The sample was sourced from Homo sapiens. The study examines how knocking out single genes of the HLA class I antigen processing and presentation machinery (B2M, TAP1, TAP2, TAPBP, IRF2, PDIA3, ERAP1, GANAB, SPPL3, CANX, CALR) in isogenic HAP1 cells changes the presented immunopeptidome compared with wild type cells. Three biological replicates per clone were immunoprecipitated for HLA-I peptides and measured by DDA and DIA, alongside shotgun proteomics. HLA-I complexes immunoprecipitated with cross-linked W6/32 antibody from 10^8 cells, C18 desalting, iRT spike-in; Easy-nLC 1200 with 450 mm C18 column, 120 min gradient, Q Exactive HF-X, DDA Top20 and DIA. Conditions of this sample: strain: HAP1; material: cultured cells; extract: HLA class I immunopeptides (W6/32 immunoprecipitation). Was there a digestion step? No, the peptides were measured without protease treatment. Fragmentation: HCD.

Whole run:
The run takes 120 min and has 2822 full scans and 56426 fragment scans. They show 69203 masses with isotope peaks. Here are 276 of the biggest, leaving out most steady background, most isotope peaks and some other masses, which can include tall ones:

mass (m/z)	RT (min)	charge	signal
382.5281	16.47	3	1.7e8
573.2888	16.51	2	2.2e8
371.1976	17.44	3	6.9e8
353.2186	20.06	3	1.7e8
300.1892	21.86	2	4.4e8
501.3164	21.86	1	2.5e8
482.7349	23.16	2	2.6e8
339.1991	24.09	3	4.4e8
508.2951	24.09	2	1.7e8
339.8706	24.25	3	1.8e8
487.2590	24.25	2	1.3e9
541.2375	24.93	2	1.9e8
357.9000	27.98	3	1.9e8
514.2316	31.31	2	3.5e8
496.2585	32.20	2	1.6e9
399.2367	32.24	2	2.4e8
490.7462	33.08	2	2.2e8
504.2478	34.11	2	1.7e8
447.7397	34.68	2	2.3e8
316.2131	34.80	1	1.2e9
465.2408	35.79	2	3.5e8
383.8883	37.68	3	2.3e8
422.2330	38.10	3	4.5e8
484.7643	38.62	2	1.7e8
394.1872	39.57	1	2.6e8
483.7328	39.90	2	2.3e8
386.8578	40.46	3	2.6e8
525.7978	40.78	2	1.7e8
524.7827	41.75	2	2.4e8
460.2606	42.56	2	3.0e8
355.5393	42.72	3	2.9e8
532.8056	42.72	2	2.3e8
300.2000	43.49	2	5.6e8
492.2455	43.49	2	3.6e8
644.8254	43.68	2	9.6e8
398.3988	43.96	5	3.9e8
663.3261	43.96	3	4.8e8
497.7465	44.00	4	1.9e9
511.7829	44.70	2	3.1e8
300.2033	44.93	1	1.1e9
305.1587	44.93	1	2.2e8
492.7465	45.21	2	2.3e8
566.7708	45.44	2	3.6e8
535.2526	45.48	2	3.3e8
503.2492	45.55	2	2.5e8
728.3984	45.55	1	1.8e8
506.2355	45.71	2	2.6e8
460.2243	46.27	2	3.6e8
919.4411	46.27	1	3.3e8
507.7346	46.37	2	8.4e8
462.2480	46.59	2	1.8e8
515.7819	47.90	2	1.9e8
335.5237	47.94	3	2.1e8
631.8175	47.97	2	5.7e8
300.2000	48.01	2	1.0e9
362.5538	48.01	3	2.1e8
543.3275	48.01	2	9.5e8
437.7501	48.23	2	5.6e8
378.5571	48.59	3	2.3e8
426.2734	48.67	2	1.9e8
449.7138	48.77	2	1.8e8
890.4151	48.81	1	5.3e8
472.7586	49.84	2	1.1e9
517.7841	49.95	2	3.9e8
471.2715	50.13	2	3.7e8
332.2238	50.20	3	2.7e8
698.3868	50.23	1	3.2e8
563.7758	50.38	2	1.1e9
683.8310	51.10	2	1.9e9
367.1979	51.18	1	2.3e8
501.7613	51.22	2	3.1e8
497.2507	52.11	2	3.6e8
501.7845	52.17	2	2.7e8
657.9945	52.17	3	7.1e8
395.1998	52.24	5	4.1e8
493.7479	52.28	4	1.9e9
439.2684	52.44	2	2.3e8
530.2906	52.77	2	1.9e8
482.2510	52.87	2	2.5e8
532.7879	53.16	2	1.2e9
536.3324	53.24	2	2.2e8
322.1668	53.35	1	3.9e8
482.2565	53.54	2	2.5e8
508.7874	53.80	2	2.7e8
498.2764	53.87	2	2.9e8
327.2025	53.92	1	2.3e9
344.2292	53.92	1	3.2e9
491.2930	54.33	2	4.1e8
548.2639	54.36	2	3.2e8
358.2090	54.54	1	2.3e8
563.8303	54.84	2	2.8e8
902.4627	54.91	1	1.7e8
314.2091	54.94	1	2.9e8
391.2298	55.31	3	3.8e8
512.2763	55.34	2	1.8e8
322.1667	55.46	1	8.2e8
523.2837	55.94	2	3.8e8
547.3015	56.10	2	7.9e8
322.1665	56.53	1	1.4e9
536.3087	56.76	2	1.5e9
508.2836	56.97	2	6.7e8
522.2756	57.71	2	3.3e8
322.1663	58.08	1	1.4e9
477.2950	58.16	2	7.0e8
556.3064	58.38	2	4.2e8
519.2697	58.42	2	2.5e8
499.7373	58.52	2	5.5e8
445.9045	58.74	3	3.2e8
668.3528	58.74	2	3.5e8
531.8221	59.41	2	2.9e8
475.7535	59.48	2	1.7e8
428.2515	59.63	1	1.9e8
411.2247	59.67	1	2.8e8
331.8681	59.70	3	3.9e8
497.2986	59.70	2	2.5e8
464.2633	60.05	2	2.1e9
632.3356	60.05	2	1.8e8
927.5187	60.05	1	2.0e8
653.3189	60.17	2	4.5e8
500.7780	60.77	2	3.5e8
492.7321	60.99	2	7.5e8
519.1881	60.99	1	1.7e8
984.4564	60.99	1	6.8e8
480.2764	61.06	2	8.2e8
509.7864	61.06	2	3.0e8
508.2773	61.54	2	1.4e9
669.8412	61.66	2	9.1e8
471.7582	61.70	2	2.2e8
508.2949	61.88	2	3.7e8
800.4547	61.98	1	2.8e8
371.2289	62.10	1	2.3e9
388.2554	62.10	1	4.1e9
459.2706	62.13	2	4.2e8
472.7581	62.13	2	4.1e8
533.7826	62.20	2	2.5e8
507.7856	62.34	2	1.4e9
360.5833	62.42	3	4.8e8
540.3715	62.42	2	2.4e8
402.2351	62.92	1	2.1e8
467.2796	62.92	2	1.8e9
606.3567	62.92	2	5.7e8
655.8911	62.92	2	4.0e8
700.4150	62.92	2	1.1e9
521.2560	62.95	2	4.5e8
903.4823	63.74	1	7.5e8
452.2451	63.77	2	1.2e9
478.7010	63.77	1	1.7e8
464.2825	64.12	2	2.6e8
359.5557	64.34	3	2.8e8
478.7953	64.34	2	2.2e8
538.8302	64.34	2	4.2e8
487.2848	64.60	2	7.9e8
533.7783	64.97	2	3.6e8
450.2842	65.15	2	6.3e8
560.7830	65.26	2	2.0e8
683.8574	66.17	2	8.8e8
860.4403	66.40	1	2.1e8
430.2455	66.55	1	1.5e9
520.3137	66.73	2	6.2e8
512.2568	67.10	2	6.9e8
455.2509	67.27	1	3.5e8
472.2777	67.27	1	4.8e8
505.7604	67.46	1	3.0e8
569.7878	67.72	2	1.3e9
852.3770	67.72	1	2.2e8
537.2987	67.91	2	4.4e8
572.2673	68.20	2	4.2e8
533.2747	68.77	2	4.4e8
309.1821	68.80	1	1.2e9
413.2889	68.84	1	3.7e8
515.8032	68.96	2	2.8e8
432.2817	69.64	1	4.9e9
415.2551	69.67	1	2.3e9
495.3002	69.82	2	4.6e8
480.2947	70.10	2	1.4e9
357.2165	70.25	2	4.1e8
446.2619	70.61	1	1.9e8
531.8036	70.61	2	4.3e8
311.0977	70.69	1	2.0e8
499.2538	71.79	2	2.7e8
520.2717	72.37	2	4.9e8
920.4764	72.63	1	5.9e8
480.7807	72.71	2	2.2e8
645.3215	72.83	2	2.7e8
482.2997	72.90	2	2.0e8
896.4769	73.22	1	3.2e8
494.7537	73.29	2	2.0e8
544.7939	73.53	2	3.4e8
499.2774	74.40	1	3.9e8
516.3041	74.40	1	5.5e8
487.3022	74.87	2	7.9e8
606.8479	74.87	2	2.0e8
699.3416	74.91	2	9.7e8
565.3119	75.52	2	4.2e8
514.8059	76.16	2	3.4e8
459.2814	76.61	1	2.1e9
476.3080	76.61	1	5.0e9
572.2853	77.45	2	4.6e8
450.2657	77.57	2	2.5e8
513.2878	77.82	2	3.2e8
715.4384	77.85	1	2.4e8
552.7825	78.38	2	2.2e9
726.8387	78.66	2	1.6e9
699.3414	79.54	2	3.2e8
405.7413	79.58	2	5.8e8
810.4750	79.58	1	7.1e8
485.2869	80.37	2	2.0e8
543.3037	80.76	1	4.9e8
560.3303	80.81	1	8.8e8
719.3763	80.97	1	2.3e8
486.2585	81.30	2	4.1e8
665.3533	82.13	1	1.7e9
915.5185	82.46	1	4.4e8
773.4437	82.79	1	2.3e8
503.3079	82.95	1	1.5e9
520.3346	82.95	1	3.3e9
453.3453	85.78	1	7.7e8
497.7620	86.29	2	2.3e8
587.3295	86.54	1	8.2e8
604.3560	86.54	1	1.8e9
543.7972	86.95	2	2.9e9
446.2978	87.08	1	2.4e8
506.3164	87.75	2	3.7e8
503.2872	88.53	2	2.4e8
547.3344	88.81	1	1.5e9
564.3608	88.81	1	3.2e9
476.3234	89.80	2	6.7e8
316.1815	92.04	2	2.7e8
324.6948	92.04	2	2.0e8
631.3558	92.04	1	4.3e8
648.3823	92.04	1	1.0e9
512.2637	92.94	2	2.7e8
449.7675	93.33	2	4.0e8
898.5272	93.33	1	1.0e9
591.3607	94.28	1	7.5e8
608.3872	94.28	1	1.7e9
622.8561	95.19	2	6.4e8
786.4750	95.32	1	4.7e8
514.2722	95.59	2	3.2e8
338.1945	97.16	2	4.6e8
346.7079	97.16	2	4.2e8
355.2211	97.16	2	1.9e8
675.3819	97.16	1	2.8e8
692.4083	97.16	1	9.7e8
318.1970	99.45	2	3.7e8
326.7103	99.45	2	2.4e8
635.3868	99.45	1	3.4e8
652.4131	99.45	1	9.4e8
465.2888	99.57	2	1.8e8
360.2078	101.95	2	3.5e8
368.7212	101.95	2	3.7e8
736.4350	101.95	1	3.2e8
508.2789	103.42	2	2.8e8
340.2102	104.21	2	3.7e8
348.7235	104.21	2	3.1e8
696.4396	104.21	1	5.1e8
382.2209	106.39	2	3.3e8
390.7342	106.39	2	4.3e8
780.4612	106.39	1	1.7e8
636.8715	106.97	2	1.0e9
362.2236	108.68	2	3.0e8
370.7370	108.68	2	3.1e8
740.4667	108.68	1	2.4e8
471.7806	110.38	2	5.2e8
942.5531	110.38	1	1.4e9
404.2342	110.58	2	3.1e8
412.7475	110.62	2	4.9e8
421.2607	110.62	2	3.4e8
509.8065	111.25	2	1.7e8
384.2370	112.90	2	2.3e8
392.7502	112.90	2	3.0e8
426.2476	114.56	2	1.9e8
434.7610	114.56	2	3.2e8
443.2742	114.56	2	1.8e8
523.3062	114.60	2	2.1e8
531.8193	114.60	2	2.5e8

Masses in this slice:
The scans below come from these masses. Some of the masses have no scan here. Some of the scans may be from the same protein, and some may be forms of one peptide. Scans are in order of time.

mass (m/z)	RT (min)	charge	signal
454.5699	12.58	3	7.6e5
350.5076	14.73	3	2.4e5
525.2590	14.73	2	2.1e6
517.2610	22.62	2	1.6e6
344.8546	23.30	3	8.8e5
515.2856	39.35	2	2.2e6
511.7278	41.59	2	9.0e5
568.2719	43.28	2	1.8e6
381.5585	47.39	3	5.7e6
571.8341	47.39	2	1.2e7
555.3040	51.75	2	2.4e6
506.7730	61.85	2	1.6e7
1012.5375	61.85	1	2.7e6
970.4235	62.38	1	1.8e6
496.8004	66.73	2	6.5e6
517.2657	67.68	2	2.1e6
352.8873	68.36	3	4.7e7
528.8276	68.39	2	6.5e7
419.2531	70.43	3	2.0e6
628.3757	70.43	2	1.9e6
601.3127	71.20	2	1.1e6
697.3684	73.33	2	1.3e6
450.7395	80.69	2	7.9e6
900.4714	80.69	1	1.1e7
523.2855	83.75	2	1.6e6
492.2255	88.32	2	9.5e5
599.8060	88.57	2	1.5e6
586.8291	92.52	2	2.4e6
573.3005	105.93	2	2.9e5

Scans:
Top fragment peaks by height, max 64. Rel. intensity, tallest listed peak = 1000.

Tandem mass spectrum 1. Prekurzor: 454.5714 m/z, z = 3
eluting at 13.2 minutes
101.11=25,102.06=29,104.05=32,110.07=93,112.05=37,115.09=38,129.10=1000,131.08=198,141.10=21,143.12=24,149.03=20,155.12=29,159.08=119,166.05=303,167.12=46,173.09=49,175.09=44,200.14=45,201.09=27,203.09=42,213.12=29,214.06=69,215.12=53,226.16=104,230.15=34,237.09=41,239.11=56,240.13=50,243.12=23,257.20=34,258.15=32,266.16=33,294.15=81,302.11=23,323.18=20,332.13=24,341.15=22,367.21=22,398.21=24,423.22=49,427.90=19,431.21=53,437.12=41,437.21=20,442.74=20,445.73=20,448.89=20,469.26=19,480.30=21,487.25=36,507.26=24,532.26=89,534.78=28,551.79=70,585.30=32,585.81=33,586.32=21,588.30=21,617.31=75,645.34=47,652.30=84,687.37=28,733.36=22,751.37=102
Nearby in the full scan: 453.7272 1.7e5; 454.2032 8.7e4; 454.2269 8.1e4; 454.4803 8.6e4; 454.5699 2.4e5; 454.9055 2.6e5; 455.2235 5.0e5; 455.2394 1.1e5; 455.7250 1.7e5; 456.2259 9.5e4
Peptide: KMAEEKLTHKM(+15.99) (confidence 99%)
From: Stathmin (STMN1, P16949)
Ions assigned: a1 at 101.11 | E immonium at 102.06 | M immonium at 104.05 | H immonium at 110.07 | y1 at 166.05 | y2-CH4SO at 230.15 | b2-NH3 at 243.12 | y2 at 294.15 | y5²⁺ at 323.18 | MAE internal at 332.13 | y3-CH4SO at 367.21 | y3 at 431.21 | y7-H2O²⁺ at 442.74 | p-NH3³⁺ at 448.89 | KLTH internal at 480.30 | y8-H2O²⁺ at 507.26 | y4 at 532.26 | b9²⁺ at 534.78 | y9²⁺ at 551.79 | y10-CH4SO²⁺ at 585.30 | y10-CH4SO²⁺ 13C at 585.81 | y10²⁺ at 617.31 | y5 at 645.34

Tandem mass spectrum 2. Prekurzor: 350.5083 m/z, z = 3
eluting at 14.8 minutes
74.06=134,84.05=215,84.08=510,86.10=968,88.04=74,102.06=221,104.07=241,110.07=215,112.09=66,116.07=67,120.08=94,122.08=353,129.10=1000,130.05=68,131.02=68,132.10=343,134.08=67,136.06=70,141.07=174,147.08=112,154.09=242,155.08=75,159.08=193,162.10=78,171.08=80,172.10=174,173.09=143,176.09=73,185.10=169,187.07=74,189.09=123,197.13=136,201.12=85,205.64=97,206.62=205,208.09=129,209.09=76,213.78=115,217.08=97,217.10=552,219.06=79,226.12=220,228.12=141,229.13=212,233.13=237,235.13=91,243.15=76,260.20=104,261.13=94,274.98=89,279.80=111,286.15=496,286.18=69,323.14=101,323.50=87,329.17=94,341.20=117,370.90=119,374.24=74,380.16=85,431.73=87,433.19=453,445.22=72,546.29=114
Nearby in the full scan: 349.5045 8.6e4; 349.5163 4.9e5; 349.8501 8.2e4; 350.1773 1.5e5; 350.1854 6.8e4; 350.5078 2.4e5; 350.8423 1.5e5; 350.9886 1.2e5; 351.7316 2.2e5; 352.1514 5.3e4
Peptide: REM(+15.99)AGDNKL (confidence 99%)
From: Stress-70 protein, mitochondrial (HSPA9, P38646)
Ions assigned: E-H2O immonium at 84.05 | K-NH3 immonium at 84.08 | L/I immonium at 86.10 | D immonium at 88.04 | E immonium at 102.06 | R-NH3 immonium at 112.09 | y1 at 132.10 | b3-H2O²⁺ at 208.09 | b3²⁺ at 217.10 | y2 at 260.20 | b2 at 286.15 | p-CH4SO³⁺ at 329.17 | y3 at 374.24 | b3 at 433.19 | y5 at 546.29

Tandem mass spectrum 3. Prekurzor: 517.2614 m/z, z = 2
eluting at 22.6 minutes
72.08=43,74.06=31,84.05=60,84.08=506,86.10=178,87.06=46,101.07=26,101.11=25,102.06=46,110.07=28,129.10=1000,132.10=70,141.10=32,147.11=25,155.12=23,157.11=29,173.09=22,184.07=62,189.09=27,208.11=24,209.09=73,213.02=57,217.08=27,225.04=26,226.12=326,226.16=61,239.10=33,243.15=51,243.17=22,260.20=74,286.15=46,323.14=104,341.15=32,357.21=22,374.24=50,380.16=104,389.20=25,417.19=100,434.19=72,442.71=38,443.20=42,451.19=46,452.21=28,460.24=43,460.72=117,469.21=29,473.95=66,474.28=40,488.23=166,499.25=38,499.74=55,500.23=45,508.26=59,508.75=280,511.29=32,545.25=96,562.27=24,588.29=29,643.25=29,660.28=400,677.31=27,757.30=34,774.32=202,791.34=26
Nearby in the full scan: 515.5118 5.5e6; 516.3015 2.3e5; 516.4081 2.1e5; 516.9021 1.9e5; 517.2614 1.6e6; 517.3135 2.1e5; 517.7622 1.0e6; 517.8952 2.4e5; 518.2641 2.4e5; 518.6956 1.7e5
Relative to scan 2, this peptide measures about 15.99 Da lighter. The peaks in common include scan 2's b2, y1, y2 and y3. Shifted by that mass: scan 2's b3 to 417.19.
Peptide: REMAGDNKL (confidence 99%)
From: Stress-70 protein, mitochondrial (HSPA9, P38646)
Ions assigned: E-H2O immonium at 84.05 | K-NH3 immonium at 84.08 | L/I immonium at 86.10 | N immonium at 87.06 | K immonium at 101.11 | E immonium at 102.06 | y1 at 132.10 | y2-NH3 at 243.17 | y2 at 260.20 | b2 at 286.15 | y3-NH3 at 357.21 | y3 at 374.24 | a3 at 389.20 | b3 at 417.19 | b8-H2O²⁺ at 442.71 | b8-NH3²⁺ at 443.20 | a4 at 460.24 | b4 at 488.23 | p-H2O²⁺ at 508.26 | p-NH3²⁺ at 508.75 | b5 at 545.25 | b6-NH3 at 643.25 | b6 at 660.28 | b7-NH3 at 757.30 | b7 at 774.32

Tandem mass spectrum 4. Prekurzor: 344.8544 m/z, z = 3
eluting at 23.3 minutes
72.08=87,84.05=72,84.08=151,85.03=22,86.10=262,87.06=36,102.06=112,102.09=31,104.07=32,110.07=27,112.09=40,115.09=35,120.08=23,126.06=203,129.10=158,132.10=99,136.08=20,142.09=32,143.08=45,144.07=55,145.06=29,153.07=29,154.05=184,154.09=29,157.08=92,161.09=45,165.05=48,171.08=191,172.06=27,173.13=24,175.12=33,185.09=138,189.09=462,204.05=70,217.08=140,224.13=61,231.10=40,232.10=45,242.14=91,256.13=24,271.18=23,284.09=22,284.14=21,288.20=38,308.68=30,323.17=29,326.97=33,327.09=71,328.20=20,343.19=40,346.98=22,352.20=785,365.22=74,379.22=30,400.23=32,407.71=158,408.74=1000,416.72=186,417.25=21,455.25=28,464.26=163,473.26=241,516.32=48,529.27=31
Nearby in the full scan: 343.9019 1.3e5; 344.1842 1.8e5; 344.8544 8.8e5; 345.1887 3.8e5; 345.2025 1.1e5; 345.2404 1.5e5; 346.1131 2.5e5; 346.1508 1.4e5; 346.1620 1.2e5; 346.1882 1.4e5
Peptide: SESGRVERL (confidence 99%)
From: Microtubule-associated protein 1A (MAP1A, P78559)
Ions assigned: V immonium at 72.08 | E-H2O immonium at 84.05 | L/I immonium at 86.10 | E immonium at 102.06 | R-NH3 immonium at 112.09 | y1 at 132.10 | SG internal at 145.06 | a2 at 189.09 | b2 at 217.08 | y2-NH3 at 271.18 | y2 at 288.20 | y5-NH3²⁺ at 328.20 | y6²⁺ at 365.22 | y7-NH3²⁺ at 400.23 | y7²⁺ at 408.74 | y3 at 417.25 | y8-H2O²⁺ at 464.26 | y8²⁺ at 473.26 | y4 at 516.32

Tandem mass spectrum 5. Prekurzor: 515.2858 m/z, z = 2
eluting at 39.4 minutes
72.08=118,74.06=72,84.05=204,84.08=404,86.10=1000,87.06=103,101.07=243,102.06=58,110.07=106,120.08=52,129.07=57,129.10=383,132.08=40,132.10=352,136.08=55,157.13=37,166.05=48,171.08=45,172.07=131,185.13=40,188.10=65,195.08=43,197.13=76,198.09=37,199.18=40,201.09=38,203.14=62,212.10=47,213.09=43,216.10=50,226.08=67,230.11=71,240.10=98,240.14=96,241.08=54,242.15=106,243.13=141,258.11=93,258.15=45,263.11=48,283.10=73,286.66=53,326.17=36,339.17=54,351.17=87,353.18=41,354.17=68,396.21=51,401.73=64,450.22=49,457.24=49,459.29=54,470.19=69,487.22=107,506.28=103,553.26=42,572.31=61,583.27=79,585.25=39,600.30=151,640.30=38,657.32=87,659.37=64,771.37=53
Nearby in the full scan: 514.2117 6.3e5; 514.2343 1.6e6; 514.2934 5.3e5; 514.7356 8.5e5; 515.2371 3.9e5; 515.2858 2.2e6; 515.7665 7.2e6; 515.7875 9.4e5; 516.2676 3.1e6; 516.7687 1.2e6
Peptide: QEIAEKQAL (confidence 99%)
From: Outer kinetochore KNL1 complex subunit KNL1 (KNL1, Q8NG31)
Ions assigned: E-H2O immonium at 84.05 | K-NH3 immonium at 84.08 | L/I immonium at 86.10 | a1 at 101.07 | E immonium at 102.06 | y1 at 132.10 | y2-H2O at 185.13 | y2 at 203.14 | a2 at 230.11 | b2-H2O at 240.10 | b2-NH3 at 241.08 | b2 at 258.11 | b3-H2O at 353.18 | b3-NH3 at 354.17 | AEKQ internal at 457.24 | y4 at 459.29 | p-H2O²⁺ at 506.28 | b5-H2O at 553.26 | y6 at 659.37
Probably co-isolated: KEDNIGNQL [z=2] - b2 at 258.15 | b4 at 487.22 | b5 at 600.30 | b6 at 657.32 | b7 at 771.37

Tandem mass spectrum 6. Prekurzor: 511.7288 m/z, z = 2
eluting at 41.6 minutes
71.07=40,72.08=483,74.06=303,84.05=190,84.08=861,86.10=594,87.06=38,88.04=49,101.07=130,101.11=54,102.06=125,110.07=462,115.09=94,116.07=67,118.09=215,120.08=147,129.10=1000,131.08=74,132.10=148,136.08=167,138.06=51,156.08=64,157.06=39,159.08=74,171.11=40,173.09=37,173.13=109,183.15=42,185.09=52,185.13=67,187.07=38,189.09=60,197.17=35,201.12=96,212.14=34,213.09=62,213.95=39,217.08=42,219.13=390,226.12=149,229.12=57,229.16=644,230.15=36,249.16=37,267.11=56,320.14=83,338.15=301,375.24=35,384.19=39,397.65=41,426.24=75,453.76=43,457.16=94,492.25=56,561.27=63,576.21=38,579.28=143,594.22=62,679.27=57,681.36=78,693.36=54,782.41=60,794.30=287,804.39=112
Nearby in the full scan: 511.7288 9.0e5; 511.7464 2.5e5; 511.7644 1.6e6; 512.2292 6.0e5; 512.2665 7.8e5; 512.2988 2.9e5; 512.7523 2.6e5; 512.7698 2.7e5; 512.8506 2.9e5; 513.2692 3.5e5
Peptide: AEHPDEDPL (confidence 95%)
From: Podocalyxin-like protein 2 (PODXL2, Q9NZ53)
Ions assigned: E-H2O immonium at 84.05 | L/I immonium at 86.10 | D immonium at 88.04 | E immonium at 102.06 | H immonium at 110.07 | y1 at 132.10 | a2 at 173.09 | y2 at 229.16 | b3-H2O at 320.14 | b3 at 338.15 | b7²⁺ at 397.65 | PDED internal at 457.16 | b6 at 679.27 | b7 at 794.30

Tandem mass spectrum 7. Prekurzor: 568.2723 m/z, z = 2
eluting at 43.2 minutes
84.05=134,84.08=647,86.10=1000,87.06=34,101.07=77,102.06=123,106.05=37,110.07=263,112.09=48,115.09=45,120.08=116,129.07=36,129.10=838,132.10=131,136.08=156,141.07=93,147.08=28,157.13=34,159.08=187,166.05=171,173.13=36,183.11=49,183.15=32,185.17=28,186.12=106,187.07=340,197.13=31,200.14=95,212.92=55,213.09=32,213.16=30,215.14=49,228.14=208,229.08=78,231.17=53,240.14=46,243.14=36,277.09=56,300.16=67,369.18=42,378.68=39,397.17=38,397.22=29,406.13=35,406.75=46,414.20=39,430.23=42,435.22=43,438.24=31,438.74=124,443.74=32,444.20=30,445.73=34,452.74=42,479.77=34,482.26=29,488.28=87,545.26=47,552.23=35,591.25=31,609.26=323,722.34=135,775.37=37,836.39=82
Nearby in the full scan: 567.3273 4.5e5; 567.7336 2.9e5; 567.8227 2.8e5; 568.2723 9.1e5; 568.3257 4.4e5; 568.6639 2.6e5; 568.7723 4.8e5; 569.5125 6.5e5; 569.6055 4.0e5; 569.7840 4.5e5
Peptide: GELNLGKEEM(+15.99) (confidence 99%)
From: Microtubule-associated protein 1A (MAP1A, P78559)
Ions assigned: E-H2O immonium at 84.05 | K-NH3 immonium at 84.08 | L/I immonium at 86.10 | N immonium at 87.06 | E immonium at 102.06 | a2 at 159.08 | y1 at 166.05 | b2 at 187.07 | y2-H2O at 277.09 | b3 at 300.16 | b4-NH3 at 397.17 | y3-H2O at 406.13 | b4 at 414.20 | y5-CH4SO at 545.26 | y4 at 552.23 | y5-H2O at 591.25 | y5 at 609.26 | y6 at 722.34 | y7 at 836.39

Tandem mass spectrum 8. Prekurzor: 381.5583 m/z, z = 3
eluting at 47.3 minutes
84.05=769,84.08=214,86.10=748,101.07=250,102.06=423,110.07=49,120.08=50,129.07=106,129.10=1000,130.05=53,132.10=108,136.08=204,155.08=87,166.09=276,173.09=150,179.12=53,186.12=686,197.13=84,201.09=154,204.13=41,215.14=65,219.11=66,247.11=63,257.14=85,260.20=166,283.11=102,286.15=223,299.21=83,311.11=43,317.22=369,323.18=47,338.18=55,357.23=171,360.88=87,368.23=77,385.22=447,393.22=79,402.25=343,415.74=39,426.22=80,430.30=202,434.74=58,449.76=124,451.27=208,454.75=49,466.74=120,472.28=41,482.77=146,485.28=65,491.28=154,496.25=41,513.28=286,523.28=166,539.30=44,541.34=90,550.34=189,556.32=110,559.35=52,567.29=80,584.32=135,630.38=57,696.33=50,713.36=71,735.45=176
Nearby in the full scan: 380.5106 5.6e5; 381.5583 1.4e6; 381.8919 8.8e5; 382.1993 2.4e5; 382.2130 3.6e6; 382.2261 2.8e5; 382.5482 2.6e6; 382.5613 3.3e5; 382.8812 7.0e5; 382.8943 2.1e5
Peptide: REVQAEIGKL (confidence 99%)
From: E3 ubiquitin-protein ligase BRE1B (RNF40, O75150)
Ions assigned: E-H2O immonium at 84.05 | K-NH3 immonium at 84.08 | L/I immonium at 86.10 | Q immonium at 101.07 | E immonium at 102.06 | y1 at 132.10 | b4²⁺ at 257.14 | y2 at 260.20 | b2 at 286.15 | y3-H2O at 299.21 | y3 at 317.22 | a3 at 357.23 | b3 at 385.22 | y4 at 430.30 | a4 at 485.28 | b4-NH3 at 496.25 | b4 at 513.28 | y5-H2O at 541.34 | a5 at 556.32 | y5 at 559.35 | b5-NH3 at 567.29 | b5 at 584.32 | y6 at 630.38 | b6-NH3 at 696.33 | b6 at 713.36

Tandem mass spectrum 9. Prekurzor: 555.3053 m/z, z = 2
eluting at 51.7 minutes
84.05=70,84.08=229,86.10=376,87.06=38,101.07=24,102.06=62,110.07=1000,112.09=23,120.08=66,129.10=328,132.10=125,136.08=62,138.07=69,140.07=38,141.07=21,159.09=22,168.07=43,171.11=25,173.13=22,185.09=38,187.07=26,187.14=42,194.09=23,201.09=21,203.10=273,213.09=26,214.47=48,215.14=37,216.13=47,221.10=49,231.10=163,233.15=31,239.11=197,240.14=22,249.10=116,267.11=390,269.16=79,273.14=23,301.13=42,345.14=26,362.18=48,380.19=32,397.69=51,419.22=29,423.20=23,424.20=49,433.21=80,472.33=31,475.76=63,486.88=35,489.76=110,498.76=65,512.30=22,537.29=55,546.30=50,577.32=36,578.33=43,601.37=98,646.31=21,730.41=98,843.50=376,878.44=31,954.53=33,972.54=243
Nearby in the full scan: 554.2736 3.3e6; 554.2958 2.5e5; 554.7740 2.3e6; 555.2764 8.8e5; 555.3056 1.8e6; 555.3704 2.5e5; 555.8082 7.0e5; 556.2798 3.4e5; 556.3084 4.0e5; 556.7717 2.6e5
Peptide: HELEERAIL (confidence 99%)
From: Zinc finger protein 536 (ZNF536, O15090)
Ions assigned: E-H2O immonium at 84.05 | L/I immonium at 86.10 | E immonium at 102.06 | H immonium at 110.07 | R-NH3 immonium at 112.09 | y1 at 132.10 | a2 at 239.11 | b2-H2O at 249.10 | b2 at 267.11 | b3-H2O at 362.18 | b3 at 380.19 | b6²⁺ at 397.69 | b7²⁺ at 433.21 | y4 at 472.33 | b8²⁺ at 489.76 | p-H2O²⁺ at 546.30 | y5 at 601.37 | y6 at 730.41 | y7 at 843.50 | y8-H2O at 954.53 | y8 at 972.54

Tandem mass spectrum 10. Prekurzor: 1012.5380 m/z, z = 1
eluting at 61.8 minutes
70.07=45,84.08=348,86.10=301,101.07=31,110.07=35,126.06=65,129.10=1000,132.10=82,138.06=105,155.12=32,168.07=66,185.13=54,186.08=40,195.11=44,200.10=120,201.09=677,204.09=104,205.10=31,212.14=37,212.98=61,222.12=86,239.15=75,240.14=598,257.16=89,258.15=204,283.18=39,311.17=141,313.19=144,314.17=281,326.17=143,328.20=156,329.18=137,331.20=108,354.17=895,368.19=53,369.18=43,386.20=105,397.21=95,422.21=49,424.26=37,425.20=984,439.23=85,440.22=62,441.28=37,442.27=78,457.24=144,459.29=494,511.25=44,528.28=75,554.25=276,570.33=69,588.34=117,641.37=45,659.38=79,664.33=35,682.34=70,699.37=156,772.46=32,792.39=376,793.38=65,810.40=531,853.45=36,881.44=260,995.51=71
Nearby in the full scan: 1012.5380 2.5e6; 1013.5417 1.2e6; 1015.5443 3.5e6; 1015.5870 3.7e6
Against scan 5, the neutral mass is about 17.03 Da lighter. The peaks in common include scan 5's y1, y4 and y6.
Peptide: (-17.03)-QEIAEKQAL (confidence 99%)
From: Outer kinetochore KNL1 complex subunit KNL1 (KNL1, Q8NG31)
Ions assigned: K-NH3 immonium at 84.08 | L/I immonium at 86.10 | Q immonium at 101.07 | y1 at 132.10 | y2-H2O at 185.13 | QA internal at 200.10 | AE internal at 201.09 | EK-H2O internal at 240.14 | KQ internal at 257.16 | EK internal at 258.15 | AEK-H2O internal at 311.17 | y3-H2O at 313.19 | EIA internal at 314.17 | a3 at 326.17 | KQA internal at 328.20 | AEK internal at 329.18 | y3 at 331.20 | b3 at 354.17 | EKQ-H2O internal at 368.19 | EKQ internal at 386.20 | a4 at 397.21 | b4 at 425.20 | y4-H2O at 441.28 | y4-NH3 at 442.27 | AEKQ internal at 457.24 | y4 at 459.29 | b5 at 554.25 | y5-H2O at 570.33 | y5 at 588.34 | y6-H2O at 641.37 | y6 at 659.38 | b6-H2O at 664.33 | b6 at 682.34 | y7 at 772.46 | b7-H2O at 792.39 | b7-NH3 at 793.38 | b7 at 810.40 | a8 at 853.45 | b8 at 881.44 | p-NH3 at 995.51

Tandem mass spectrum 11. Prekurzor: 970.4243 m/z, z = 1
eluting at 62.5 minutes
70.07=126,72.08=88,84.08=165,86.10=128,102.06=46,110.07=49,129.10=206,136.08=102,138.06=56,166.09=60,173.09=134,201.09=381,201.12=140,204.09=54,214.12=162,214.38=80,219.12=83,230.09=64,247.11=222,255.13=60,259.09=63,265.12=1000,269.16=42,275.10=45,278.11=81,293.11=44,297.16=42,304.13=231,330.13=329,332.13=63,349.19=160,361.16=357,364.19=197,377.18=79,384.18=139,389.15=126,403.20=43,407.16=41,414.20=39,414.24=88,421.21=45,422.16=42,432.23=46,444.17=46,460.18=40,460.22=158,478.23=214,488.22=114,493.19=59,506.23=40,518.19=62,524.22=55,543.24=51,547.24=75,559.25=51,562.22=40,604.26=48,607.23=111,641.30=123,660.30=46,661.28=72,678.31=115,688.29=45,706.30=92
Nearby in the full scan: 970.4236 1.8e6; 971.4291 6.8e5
Peptide: AEEYGGVM(+15.99)V (confidence 99%)
From: Vigilin (HDLBP, Q00341)
Ions assigned: V immonium at 72.08 | E immonium at 102.06 | Y immonium at 136.08 | a2 at 173.09 | b2 at 201.09 | y2-CH4SO at 201.12 | GGV internal at 214.12 | y2-H2O at 247.11 | y2 at 265.12 | YGG internal at 278.11 | GVM(+15.99) internal at 304.13 | b3 at 330.13 | GGVM(+15.99) internal at 361.16 | y3 at 364.19 | YGGV internal at 377.18 | y4-H2O at 403.20 | EYGG internal at 407.16 | y5-CH4SO at 414.24 | y4 at 421.21 | EEY internal at 422.16 | y5 at 478.23 | b4 at 493.19 | b6 at 607.23 | y6 at 641.30 | a7 at 678.31 | b7-H2O at 688.29 | b7 at 706.30

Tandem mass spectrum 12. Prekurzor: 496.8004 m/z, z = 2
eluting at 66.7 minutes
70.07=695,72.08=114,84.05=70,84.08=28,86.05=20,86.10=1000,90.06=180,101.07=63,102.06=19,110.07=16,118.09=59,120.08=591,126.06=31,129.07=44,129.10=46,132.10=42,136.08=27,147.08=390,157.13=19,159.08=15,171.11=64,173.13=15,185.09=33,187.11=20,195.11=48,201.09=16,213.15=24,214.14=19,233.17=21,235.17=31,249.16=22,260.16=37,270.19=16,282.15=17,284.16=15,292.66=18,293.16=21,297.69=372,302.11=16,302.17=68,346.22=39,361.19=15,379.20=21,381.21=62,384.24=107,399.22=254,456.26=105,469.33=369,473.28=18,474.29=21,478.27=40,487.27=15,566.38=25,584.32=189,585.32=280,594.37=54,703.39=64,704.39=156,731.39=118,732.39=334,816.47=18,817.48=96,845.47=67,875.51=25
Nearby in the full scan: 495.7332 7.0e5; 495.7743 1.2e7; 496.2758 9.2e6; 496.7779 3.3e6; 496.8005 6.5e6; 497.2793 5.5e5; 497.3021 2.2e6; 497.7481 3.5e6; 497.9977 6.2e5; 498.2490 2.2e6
Peptide: RINIPPPSV (confidence 99%)
From: Vigilin (HDLBP, Q00341)
Ions assigned: P immonium at 70.07 | V immonium at 72.08 | L/I immonium at 86.10 | y1 at 118.09 | PS internal at 185.09 | y2-H2O at 187.11 | PP internal at 195.11 | b4²⁺ at 249.16 | b2 at 270.19 | PPS internal at 282.15 | y3-H2O at 284.16 | b5²⁺ at 297.69 | y3 at 302.17 | b6²⁺ at 346.22 | PPPS internal at 379.20 | y4-H2O at 381.21 | b3 at 384.24 | y4 at 399.22 | y5-H2O at 478.27 | a5 at 566.38 | b5 at 594.37 | b8 at 875.51
Probably co-isolated: RIADQFLGA [z=2] - y1 at 90.06 | y2 at 147.08 | y3 at 260.16 | b4 at 456.26 | b5 at 584.32 | b6 at 731.39

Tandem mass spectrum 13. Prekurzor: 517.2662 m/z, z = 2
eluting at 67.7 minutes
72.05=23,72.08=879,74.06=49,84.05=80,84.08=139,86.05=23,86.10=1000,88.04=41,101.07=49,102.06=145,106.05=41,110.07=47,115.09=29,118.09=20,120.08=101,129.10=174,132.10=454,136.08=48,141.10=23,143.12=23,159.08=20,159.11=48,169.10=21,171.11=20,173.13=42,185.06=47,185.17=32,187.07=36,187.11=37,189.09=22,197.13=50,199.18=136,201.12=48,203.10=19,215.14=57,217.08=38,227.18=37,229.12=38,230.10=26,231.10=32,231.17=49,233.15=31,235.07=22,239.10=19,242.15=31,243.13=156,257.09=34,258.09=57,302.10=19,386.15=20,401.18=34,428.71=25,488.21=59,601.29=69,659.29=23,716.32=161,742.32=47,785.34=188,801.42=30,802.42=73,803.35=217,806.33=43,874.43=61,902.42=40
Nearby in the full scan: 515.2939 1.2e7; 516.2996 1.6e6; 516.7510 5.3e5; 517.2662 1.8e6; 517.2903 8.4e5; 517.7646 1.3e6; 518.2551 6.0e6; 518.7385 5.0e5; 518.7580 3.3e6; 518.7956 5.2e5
Peptide: REDSLDSVL (confidence 99%)
From: Cullin-4A (CUL4A, Q13619) (or a close relative)
Ions assigned: V immonium at 72.08 | E-H2O immonium at 84.05 | L/I immonium at 86.10 | D immonium at 88.04 | E immonium at 102.06 | y1 at 132.10 | SV-CO internal at 159.11 | SV-H2O internal at 169.10 | SL-CO internal at 173.13 | SV internal at 187.11 | SL internal at 201.12 | LD internal at 229.12 | y2 at 231.17 | b3 at 401.18 | b4 at 488.21 | b5 at 601.29 | b6 at 716.32 | b7-H2O at 785.34 | b7 at 803.35 | a8 at 874.43 | b8 at 902.42

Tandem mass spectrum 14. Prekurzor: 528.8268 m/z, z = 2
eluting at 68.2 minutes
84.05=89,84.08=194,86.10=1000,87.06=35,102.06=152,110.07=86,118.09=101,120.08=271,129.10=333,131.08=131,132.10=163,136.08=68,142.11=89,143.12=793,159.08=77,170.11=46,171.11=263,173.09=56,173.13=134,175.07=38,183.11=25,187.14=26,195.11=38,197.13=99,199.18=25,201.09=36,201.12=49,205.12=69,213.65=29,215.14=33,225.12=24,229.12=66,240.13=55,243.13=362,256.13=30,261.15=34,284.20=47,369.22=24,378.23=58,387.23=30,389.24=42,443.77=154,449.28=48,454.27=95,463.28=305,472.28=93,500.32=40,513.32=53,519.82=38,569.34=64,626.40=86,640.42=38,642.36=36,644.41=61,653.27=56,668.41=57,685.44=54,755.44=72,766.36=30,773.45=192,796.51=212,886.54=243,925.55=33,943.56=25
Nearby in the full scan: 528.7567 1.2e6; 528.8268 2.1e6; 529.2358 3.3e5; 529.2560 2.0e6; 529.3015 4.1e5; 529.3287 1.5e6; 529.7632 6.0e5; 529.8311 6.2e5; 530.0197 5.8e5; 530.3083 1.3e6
Peptide: GLLERVKEL (confidence 99%)
From: Vigilin (HDLBP, Q00341)
Ions assigned: E-H2O immonium at 84.05 | K-NH3 immonium at 84.08 | L/I immonium at 86.10 | E immonium at 102.06 | y1 at 132.10 | a2 at 143.12 | b2 at 171.11 | y2-H2O at 243.13 | y2 at 261.15 | b3 at 284.20 | y6-H2O²⁺ at 378.23 | y6²⁺ at 387.23 | y3 at 389.24 | y7²⁺ at 443.77 | b8-H2O²⁺ at 454.27 | b8²⁺ at 463.28 | y8²⁺ at 500.32 | ERVK internal at 513.32 | p-H2O²⁺ at 519.82 | b5 at 569.34 | y5-H2O at 626.40 | a6 at 640.42 | y5 at 644.41 | b6 at 668.41 | y6-H2O at 755.44 | y6 at 773.45 | b7 at 796.51 | y7 at 886.54 | b8 at 925.55

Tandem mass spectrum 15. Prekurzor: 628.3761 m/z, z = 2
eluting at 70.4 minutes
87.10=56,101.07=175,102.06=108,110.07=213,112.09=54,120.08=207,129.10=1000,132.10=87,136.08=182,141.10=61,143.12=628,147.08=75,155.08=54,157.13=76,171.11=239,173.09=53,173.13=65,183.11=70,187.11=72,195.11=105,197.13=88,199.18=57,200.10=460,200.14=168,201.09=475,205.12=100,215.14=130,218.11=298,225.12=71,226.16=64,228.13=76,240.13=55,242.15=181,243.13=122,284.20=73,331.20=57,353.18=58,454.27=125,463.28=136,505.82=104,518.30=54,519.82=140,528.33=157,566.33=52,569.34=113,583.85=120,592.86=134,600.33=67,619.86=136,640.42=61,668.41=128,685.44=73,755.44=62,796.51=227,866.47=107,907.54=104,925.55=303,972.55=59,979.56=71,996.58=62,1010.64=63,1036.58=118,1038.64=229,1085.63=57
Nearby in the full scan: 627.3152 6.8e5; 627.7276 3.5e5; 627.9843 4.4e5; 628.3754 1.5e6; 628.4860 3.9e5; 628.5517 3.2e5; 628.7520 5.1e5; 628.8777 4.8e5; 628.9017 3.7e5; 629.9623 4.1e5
Compared with scan 14, this peptide measures about 199.10 Da heavier. Shared peaks include scan 14's b2, b3, b5, b6, b7, b8 and b8²⁺. Moved by the same mass: that scan's y1 to 331.20 (y3 here), y6 to 972.55 (y8 here), y7 to 1085.63 (y9 here).
Peptide: GLLERVKELQA (confidence 99%)
From: Vigilin (HDLBP, Q00341)
Ions assigned: Q immonium at 101.07 | E immonium at 102.06 | R-NH3 immonium at 112.09 | a2 at 143.12 | b2 at 171.11 | y2-H2O at 200.10 | y2-NH3 at 201.09 | y2 at 218.11 | b3 at 284.20 | y3 at 331.20 | b8-H2O²⁺ at 454.27 | b8²⁺ at 463.28 | b9²⁺ at 519.82 | b5 at 569.34 | b10²⁺ at 583.85 | p-NH3²⁺ at 619.86 | a6 at 640.42 | b6 at 668.41 | b7 at 796.51 | b8-H2O at 907.54 | b8 at 925.55 | y8 at 972.55 | a9 at 1010.64 | b9 at 1038.64 | y9 at 1085.63

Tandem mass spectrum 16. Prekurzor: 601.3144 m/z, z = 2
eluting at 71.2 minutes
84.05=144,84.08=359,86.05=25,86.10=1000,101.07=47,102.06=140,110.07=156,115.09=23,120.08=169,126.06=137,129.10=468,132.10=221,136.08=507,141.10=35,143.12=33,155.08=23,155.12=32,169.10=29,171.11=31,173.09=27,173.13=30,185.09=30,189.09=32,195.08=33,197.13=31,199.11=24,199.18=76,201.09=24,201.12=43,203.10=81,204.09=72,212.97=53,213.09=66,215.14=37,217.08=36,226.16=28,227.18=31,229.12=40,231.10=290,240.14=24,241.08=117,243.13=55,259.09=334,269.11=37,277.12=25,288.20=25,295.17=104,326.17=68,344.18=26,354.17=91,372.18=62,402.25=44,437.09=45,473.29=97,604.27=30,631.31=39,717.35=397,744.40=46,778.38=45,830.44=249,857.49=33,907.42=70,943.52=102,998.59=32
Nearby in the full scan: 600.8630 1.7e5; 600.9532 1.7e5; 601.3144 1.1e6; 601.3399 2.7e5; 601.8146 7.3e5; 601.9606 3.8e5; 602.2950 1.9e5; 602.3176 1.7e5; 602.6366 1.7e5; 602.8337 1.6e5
Peptide: EEILDEANRL (confidence 90%)
From: Proline/serine-rich coiled-coil protein 1 (PSRC1, Q6PGN9)
Ions assigned: E-H2O immonium at 84.05 | L/I immonium at 86.10 | a1 at 102.06 | y1 at 132.10 | EA-CO internal at 173.09 | IL-CO internal at 199.18 | EA internal at 201.09 | LD-CO internal at 201.12 | EI-CO internal at 215.14 | IL internal at 227.18 | LD internal at 229.12 | a2 at 231.10 | b2-H2O at 241.08 | EI internal at 243.13 | b2 at 259.09 | y2 at 288.20 | a3 at 344.18 | b3-H2O at 354.17 | b3 at 372.18 | y3 at 402.25 | y4 at 473.29 | y6 at 717.35 | y7 at 830.44 | y8 at 943.52

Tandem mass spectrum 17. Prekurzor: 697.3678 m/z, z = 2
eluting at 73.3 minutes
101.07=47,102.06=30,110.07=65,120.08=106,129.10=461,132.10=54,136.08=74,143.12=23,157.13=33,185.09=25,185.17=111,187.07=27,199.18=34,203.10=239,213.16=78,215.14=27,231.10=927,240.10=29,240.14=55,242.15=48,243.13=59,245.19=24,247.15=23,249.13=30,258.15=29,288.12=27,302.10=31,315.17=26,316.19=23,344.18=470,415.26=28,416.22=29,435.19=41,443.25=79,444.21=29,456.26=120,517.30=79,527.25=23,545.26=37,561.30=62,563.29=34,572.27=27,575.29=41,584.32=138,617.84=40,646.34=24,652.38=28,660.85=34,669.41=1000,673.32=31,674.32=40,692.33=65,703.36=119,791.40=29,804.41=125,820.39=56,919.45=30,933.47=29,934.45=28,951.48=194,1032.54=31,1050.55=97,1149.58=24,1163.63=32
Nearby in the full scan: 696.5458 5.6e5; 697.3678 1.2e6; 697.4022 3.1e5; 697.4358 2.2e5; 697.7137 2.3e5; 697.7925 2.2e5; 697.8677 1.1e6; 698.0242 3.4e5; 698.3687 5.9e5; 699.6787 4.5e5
Peptide: TEIVFTGEKEQL (confidence 99%)
From: Vigilin (HDLBP, Q00341)
Ions assigned: Q immonium at 101.07 | E immonium at 102.06 | F immonium at 120.08 | y1 at 132.10 | IV-CO internal at 185.17 | GE internal at 187.07 | a2 at 203.10 | IV internal at 213.16 | b2 at 231.10 | EK-H2O internal at 240.14 | y2-H2O at 242.15 | y2-NH3 at 243.13 | VF internal at 247.15 | FT internal at 249.13 | EK internal at 258.15 | TGE internal at 288.12 | GEK internal at 315.17 | a3 at 316.19 | b3 at 344.18 | a4 at 415.26 | TGEK internal at 416.22 | FTGE internal at 435.19 | b4 at 443.25 | GEKE internal at 444.21 | y4 at 517.30 | y5 at 646.34 | y6 at 703.36 | y7 at 804.41 | y8-H2O at 933.47 | y8-NH3 at 934.45 | y8 at 951.48 | y9-H2O at 1032.54 | y9 at 1050.55 | y10 at 1163.63

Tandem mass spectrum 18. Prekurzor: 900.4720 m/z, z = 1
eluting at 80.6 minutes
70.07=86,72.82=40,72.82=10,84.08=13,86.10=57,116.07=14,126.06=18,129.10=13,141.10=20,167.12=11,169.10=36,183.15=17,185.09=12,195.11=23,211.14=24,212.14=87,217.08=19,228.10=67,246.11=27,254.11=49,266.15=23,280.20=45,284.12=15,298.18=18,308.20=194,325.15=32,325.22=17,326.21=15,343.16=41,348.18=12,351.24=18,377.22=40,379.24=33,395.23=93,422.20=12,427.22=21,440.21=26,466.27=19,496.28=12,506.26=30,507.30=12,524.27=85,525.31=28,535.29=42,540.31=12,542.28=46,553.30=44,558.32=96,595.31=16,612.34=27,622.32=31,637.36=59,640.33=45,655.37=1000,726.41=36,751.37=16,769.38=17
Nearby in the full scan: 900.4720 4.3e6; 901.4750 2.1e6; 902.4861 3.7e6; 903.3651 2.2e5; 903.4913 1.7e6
Peptide: SSAPPLSEL (confidence 99%)
From: Phosphoinositide 3-kinase regulatory subunit 4 (PIK3R4, Q99570)
Ions assigned: P immonium at 70.07 | L/I immonium at 86.10 | AP-CO internal at 141.10 | PP-CO internal at 167.12 | AP internal at 169.10 | PL-CO internal at 183.15 | PP internal at 195.11 | PL internal at 211.14 | SE internal at 217.08 | b3 at 246.11 | APP internal at 266.15 | PLS internal at 298.18 | PPL internal at 308.20 | b4-H2O at 325.15 | b4 at 343.16 | y3 at 348.18 | APPL internal at 379.24 | PPLS internal at 395.23 | b5-H2O at 422.20 | PLSE internal at 427.22 | b5 at 440.21 | PPLSE internal at 524.27 | a6 at 525.31 | b6-H2O at 535.29 | y5-H2O at 540.31 | b6 at 553.30 | y5 at 558.32 | a7 at 612.34 | b7-H2O at 622.32 | y6-H2O at 637.36 | b7 at 640.33 | y6 at 655.37 | y7 at 726.41 | b8-H2O at 751.37 | b8 at 769.38

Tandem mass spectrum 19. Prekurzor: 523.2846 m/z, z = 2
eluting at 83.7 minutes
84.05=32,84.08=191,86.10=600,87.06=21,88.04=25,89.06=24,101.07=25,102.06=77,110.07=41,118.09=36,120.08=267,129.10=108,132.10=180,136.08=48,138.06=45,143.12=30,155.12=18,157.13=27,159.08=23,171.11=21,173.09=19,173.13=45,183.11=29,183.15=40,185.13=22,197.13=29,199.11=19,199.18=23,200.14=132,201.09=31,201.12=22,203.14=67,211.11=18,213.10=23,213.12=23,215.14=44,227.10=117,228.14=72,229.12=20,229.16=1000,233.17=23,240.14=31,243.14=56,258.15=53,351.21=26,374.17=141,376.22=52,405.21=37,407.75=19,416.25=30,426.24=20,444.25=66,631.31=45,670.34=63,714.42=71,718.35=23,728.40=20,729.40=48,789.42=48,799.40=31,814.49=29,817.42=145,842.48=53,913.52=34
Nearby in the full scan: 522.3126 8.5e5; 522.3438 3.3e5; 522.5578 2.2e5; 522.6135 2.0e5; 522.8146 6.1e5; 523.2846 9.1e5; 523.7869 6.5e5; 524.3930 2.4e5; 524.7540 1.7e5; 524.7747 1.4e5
Peptide: KESVPEFPL (confidence 99%)
From: Stathmin (STMN1, P16949)
Ions assigned: E-H2O immonium at 84.05 | K-NH3 immonium at 84.08 | L/I immonium at 86.10 | E immonium at 102.06 | F immonium at 120.08 | y1 at 132.10 | VP internal at 197.13 | PE-CO internal at 199.11 | PE internal at 227.10 | y2 at 229.16 | b2-H2O at 240.14 | b2 at 258.15 | PEF internal at 374.17 | y3 at 376.22 | a4 at 416.25 | b4-H2O at 426.24 | b4 at 444.25 | b6 at 670.34 | a7 at 789.42 | b7-H2O at 799.40 | b7 at 817.42

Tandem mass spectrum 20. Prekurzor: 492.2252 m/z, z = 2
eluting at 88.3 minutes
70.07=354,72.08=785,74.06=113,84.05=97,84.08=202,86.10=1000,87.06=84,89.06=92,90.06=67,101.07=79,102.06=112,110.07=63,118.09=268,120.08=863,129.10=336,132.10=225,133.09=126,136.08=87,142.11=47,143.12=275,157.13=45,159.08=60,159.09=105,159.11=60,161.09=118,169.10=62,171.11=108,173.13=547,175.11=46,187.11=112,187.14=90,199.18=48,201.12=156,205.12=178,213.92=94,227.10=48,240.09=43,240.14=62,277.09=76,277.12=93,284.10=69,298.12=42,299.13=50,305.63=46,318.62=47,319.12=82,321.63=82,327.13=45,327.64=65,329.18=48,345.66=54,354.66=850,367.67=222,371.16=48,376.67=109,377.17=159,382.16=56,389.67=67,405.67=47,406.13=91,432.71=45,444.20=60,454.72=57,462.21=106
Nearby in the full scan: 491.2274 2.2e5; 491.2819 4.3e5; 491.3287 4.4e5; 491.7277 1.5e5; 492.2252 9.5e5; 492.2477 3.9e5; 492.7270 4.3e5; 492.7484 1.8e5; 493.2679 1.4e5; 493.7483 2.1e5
Peptide: no confident match

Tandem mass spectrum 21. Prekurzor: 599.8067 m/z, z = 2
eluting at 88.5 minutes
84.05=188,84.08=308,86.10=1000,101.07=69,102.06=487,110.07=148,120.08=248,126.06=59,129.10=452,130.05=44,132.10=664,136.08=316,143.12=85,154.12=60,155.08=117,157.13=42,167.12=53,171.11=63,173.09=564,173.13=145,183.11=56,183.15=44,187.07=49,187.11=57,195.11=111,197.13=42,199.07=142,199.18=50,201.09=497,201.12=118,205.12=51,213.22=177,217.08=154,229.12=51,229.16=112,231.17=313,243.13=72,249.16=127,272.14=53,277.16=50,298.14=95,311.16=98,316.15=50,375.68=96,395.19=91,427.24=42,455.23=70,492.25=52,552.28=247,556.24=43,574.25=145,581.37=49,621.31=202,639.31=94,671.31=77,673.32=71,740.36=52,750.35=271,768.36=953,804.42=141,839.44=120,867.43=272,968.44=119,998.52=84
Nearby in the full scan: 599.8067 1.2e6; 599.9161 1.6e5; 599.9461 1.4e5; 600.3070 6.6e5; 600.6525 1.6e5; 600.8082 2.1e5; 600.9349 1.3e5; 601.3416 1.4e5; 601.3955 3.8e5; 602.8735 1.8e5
Peptide: AEPPPPYSEVL (confidence 99%)
From: Proline-rich protein 7 (PRR7, Q8TB68)
Ions assigned: E-H2O immonium at 84.05 | L/I immonium at 86.10 | E immonium at 102.06 | y1 at 132.10 | Y immonium at 136.08 | a2 at 173.09 | b2 at 201.09 | y2 at 231.17 | b3 at 298.14 | SEV internal at 316.15 | b4 at 395.19 | PPPY internal at 455.23 | b5 at 492.25 | PPPPY internal at 552.28 | PPYSE internal at 574.25 | PPPYSE internal at 671.31 | PPYSEV internal at 673.32 | y7 at 804.42 | b9 at 968.44 | y9 at 998.52

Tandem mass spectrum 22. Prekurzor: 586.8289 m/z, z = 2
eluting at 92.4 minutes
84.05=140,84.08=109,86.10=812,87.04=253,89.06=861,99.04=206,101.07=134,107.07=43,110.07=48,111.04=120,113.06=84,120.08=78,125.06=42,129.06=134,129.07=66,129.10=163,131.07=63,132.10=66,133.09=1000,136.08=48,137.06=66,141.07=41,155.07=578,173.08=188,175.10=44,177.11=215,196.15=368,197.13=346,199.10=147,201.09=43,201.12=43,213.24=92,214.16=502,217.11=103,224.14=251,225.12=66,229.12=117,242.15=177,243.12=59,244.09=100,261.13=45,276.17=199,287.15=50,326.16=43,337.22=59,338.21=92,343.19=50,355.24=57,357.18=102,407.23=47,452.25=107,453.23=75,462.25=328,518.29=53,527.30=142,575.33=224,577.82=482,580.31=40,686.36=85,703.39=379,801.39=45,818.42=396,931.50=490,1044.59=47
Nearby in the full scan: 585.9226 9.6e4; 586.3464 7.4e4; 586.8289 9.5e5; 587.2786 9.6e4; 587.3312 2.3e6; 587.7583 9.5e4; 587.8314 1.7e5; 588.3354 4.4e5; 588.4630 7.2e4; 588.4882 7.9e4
Peptide: QLLDQIWRT (confidence 99%)
From: Cleavage and polyadenylation specificity factor subunit 2 (CPSF2, Q9P2I0)
Ions assigned: Q-NH3 immonium at 84.05 | L/I immonium at 86.10 | a1 at 101.07 | LD-CO internal at 201.12 | a2 at 214.16 | b2-H2O at 224.14 | b2-NH3 at 225.12 | LD internal at 229.12 | b2 at 242.15 | DQ internal at 244.09 | y2 at 276.17 | b3-H2O at 337.22 | b3-NH3 at 338.21 | y5-H2O²⁺ at 343.19 | b3 at 355.24 | LDQ internal at 357.18 | b4-H2O at 452.25 | b4-NH3 at 453.23 | y3 at 462.25 | b8-H2O²⁺ at 518.29 | b8²⁺ at 527.30 | y4 at 575.33 | p-H2O²⁺ at 577.82 | b5-H2O at 580.31 | y5-NH3 at 686.36 | y5 at 703.39 | y6-NH3 at 801.39 | y6 at 818.42 | y7 at 931.50 | y8 at 1044.59

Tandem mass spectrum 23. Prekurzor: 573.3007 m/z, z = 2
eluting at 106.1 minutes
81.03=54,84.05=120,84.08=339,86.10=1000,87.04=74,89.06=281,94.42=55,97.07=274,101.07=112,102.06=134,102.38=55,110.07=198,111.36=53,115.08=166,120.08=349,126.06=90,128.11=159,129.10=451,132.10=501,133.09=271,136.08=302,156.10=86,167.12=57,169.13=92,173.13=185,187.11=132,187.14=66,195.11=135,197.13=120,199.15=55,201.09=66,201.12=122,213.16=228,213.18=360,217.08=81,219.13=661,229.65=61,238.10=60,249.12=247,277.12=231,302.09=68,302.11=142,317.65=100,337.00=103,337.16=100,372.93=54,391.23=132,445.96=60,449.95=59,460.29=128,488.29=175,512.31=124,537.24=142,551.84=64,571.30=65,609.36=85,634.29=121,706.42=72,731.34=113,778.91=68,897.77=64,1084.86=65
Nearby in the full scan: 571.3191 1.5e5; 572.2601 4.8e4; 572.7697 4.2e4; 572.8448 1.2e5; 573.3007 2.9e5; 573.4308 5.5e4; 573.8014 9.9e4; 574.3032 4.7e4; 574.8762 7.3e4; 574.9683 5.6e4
Peptide: FEYPPPPVSL (confidence 99%)
From: Probable E3 ubiquitin-protein ligase IRF2BPL (IRF2BPL, Q9H1B7)
Ions assigned: E-H2O immonium at 84.05 | L/I immonium at 86.10 | E immonium at 102.06 | F immonium at 120.08 | y1 at 132.10 | Y immonium at 136.08 | y2-H2O at 201.12 | y2 at 219.13 | a2 at 249.12 | b2 at 277.12 | PPPV internal at 391.23 | PPPPV internal at 488.29 | y5 at 512.31 | b4 at 537.24 | y6 at 609.36 | b5 at 634.29 | y7 at 706.42 | b6 at 731.34

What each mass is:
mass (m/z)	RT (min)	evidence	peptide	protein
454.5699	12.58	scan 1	KMAEEKLTHKM(+15.99)	STMN1
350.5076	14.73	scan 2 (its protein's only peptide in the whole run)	REM(+15.99)AGDNKL	HSPA9 (rests on one peptide)
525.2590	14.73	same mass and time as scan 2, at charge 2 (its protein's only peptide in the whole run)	REM(+15.99)AGDNKL	HSPA9 (rests on one peptide)
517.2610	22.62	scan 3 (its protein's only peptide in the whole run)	REMAGDNKL	HSPA9 (rests on one peptide)
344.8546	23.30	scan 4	SESGRVERL	MAP1A
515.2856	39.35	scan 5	QEIAEKQAL	KNL1
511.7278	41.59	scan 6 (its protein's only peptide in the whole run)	AEHPDEDPL	PODXL2 (rests on one peptide)
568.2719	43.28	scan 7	GELNLGKEEM(+15.99)	MAP1A
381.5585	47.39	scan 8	REVQAEIGKL	RNF40
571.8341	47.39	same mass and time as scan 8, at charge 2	REVQAEIGKL	RNF40
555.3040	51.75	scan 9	HELEERAIL	ZNF536
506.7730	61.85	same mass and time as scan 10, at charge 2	(-17.03)-QEIAEKQAL	KNL1
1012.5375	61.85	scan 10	(-17.03)-QEIAEKQAL	KNL1
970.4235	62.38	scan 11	AEEYGGVM(+15.99)V	HDLBP
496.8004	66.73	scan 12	RINIPPPSV	HDLBP
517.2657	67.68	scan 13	REDSLDSVL	CUL4A (or a close relative)
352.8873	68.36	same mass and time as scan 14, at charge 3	GLLERVKEL	HDLBP
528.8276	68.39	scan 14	GLLERVKEL	HDLBP
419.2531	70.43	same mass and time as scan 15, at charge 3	GLLERVKELQA	HDLBP
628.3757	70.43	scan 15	GLLERVKELQA	HDLBP
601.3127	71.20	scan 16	EEILDEANRL	PSRC1
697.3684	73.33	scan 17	TEIVFTGEKEQL	HDLBP
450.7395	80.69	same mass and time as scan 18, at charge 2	SSAPPLSEL	PIK3R4
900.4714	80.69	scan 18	SSAPPLSEL	PIK3R4
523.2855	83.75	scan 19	KESVPEFPL	STMN1
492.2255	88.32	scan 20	unassigned	-
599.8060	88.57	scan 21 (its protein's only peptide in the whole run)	AEPPPPYSEVL	PRR7 (rests on one peptide)
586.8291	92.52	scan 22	QLLDQIWRT	CPSF2
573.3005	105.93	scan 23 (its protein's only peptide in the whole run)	FEYPPPPVSL	IRF2BPL (rests on one peptide)

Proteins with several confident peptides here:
- Scans 1 and 19: 2 peptides of Stathmin (STMN1, P16949). These scans cover residues 29-37 and 95-105 of its 149 residues.
- Scans 4 and 7: 2 peptides of Microtubule-associated protein 1A (MAP1A, P78559). These scans cover residues 1228-1237 and 2587-2595 of its 2803 residues.
- Scans 11, 12, 14, 15 and 17: 5 peptides of Vigilin (HDLBP, Q00341). These scans cover residues 255-263, 266-277, 827-835 and 1033-1043 of its 1268 residues.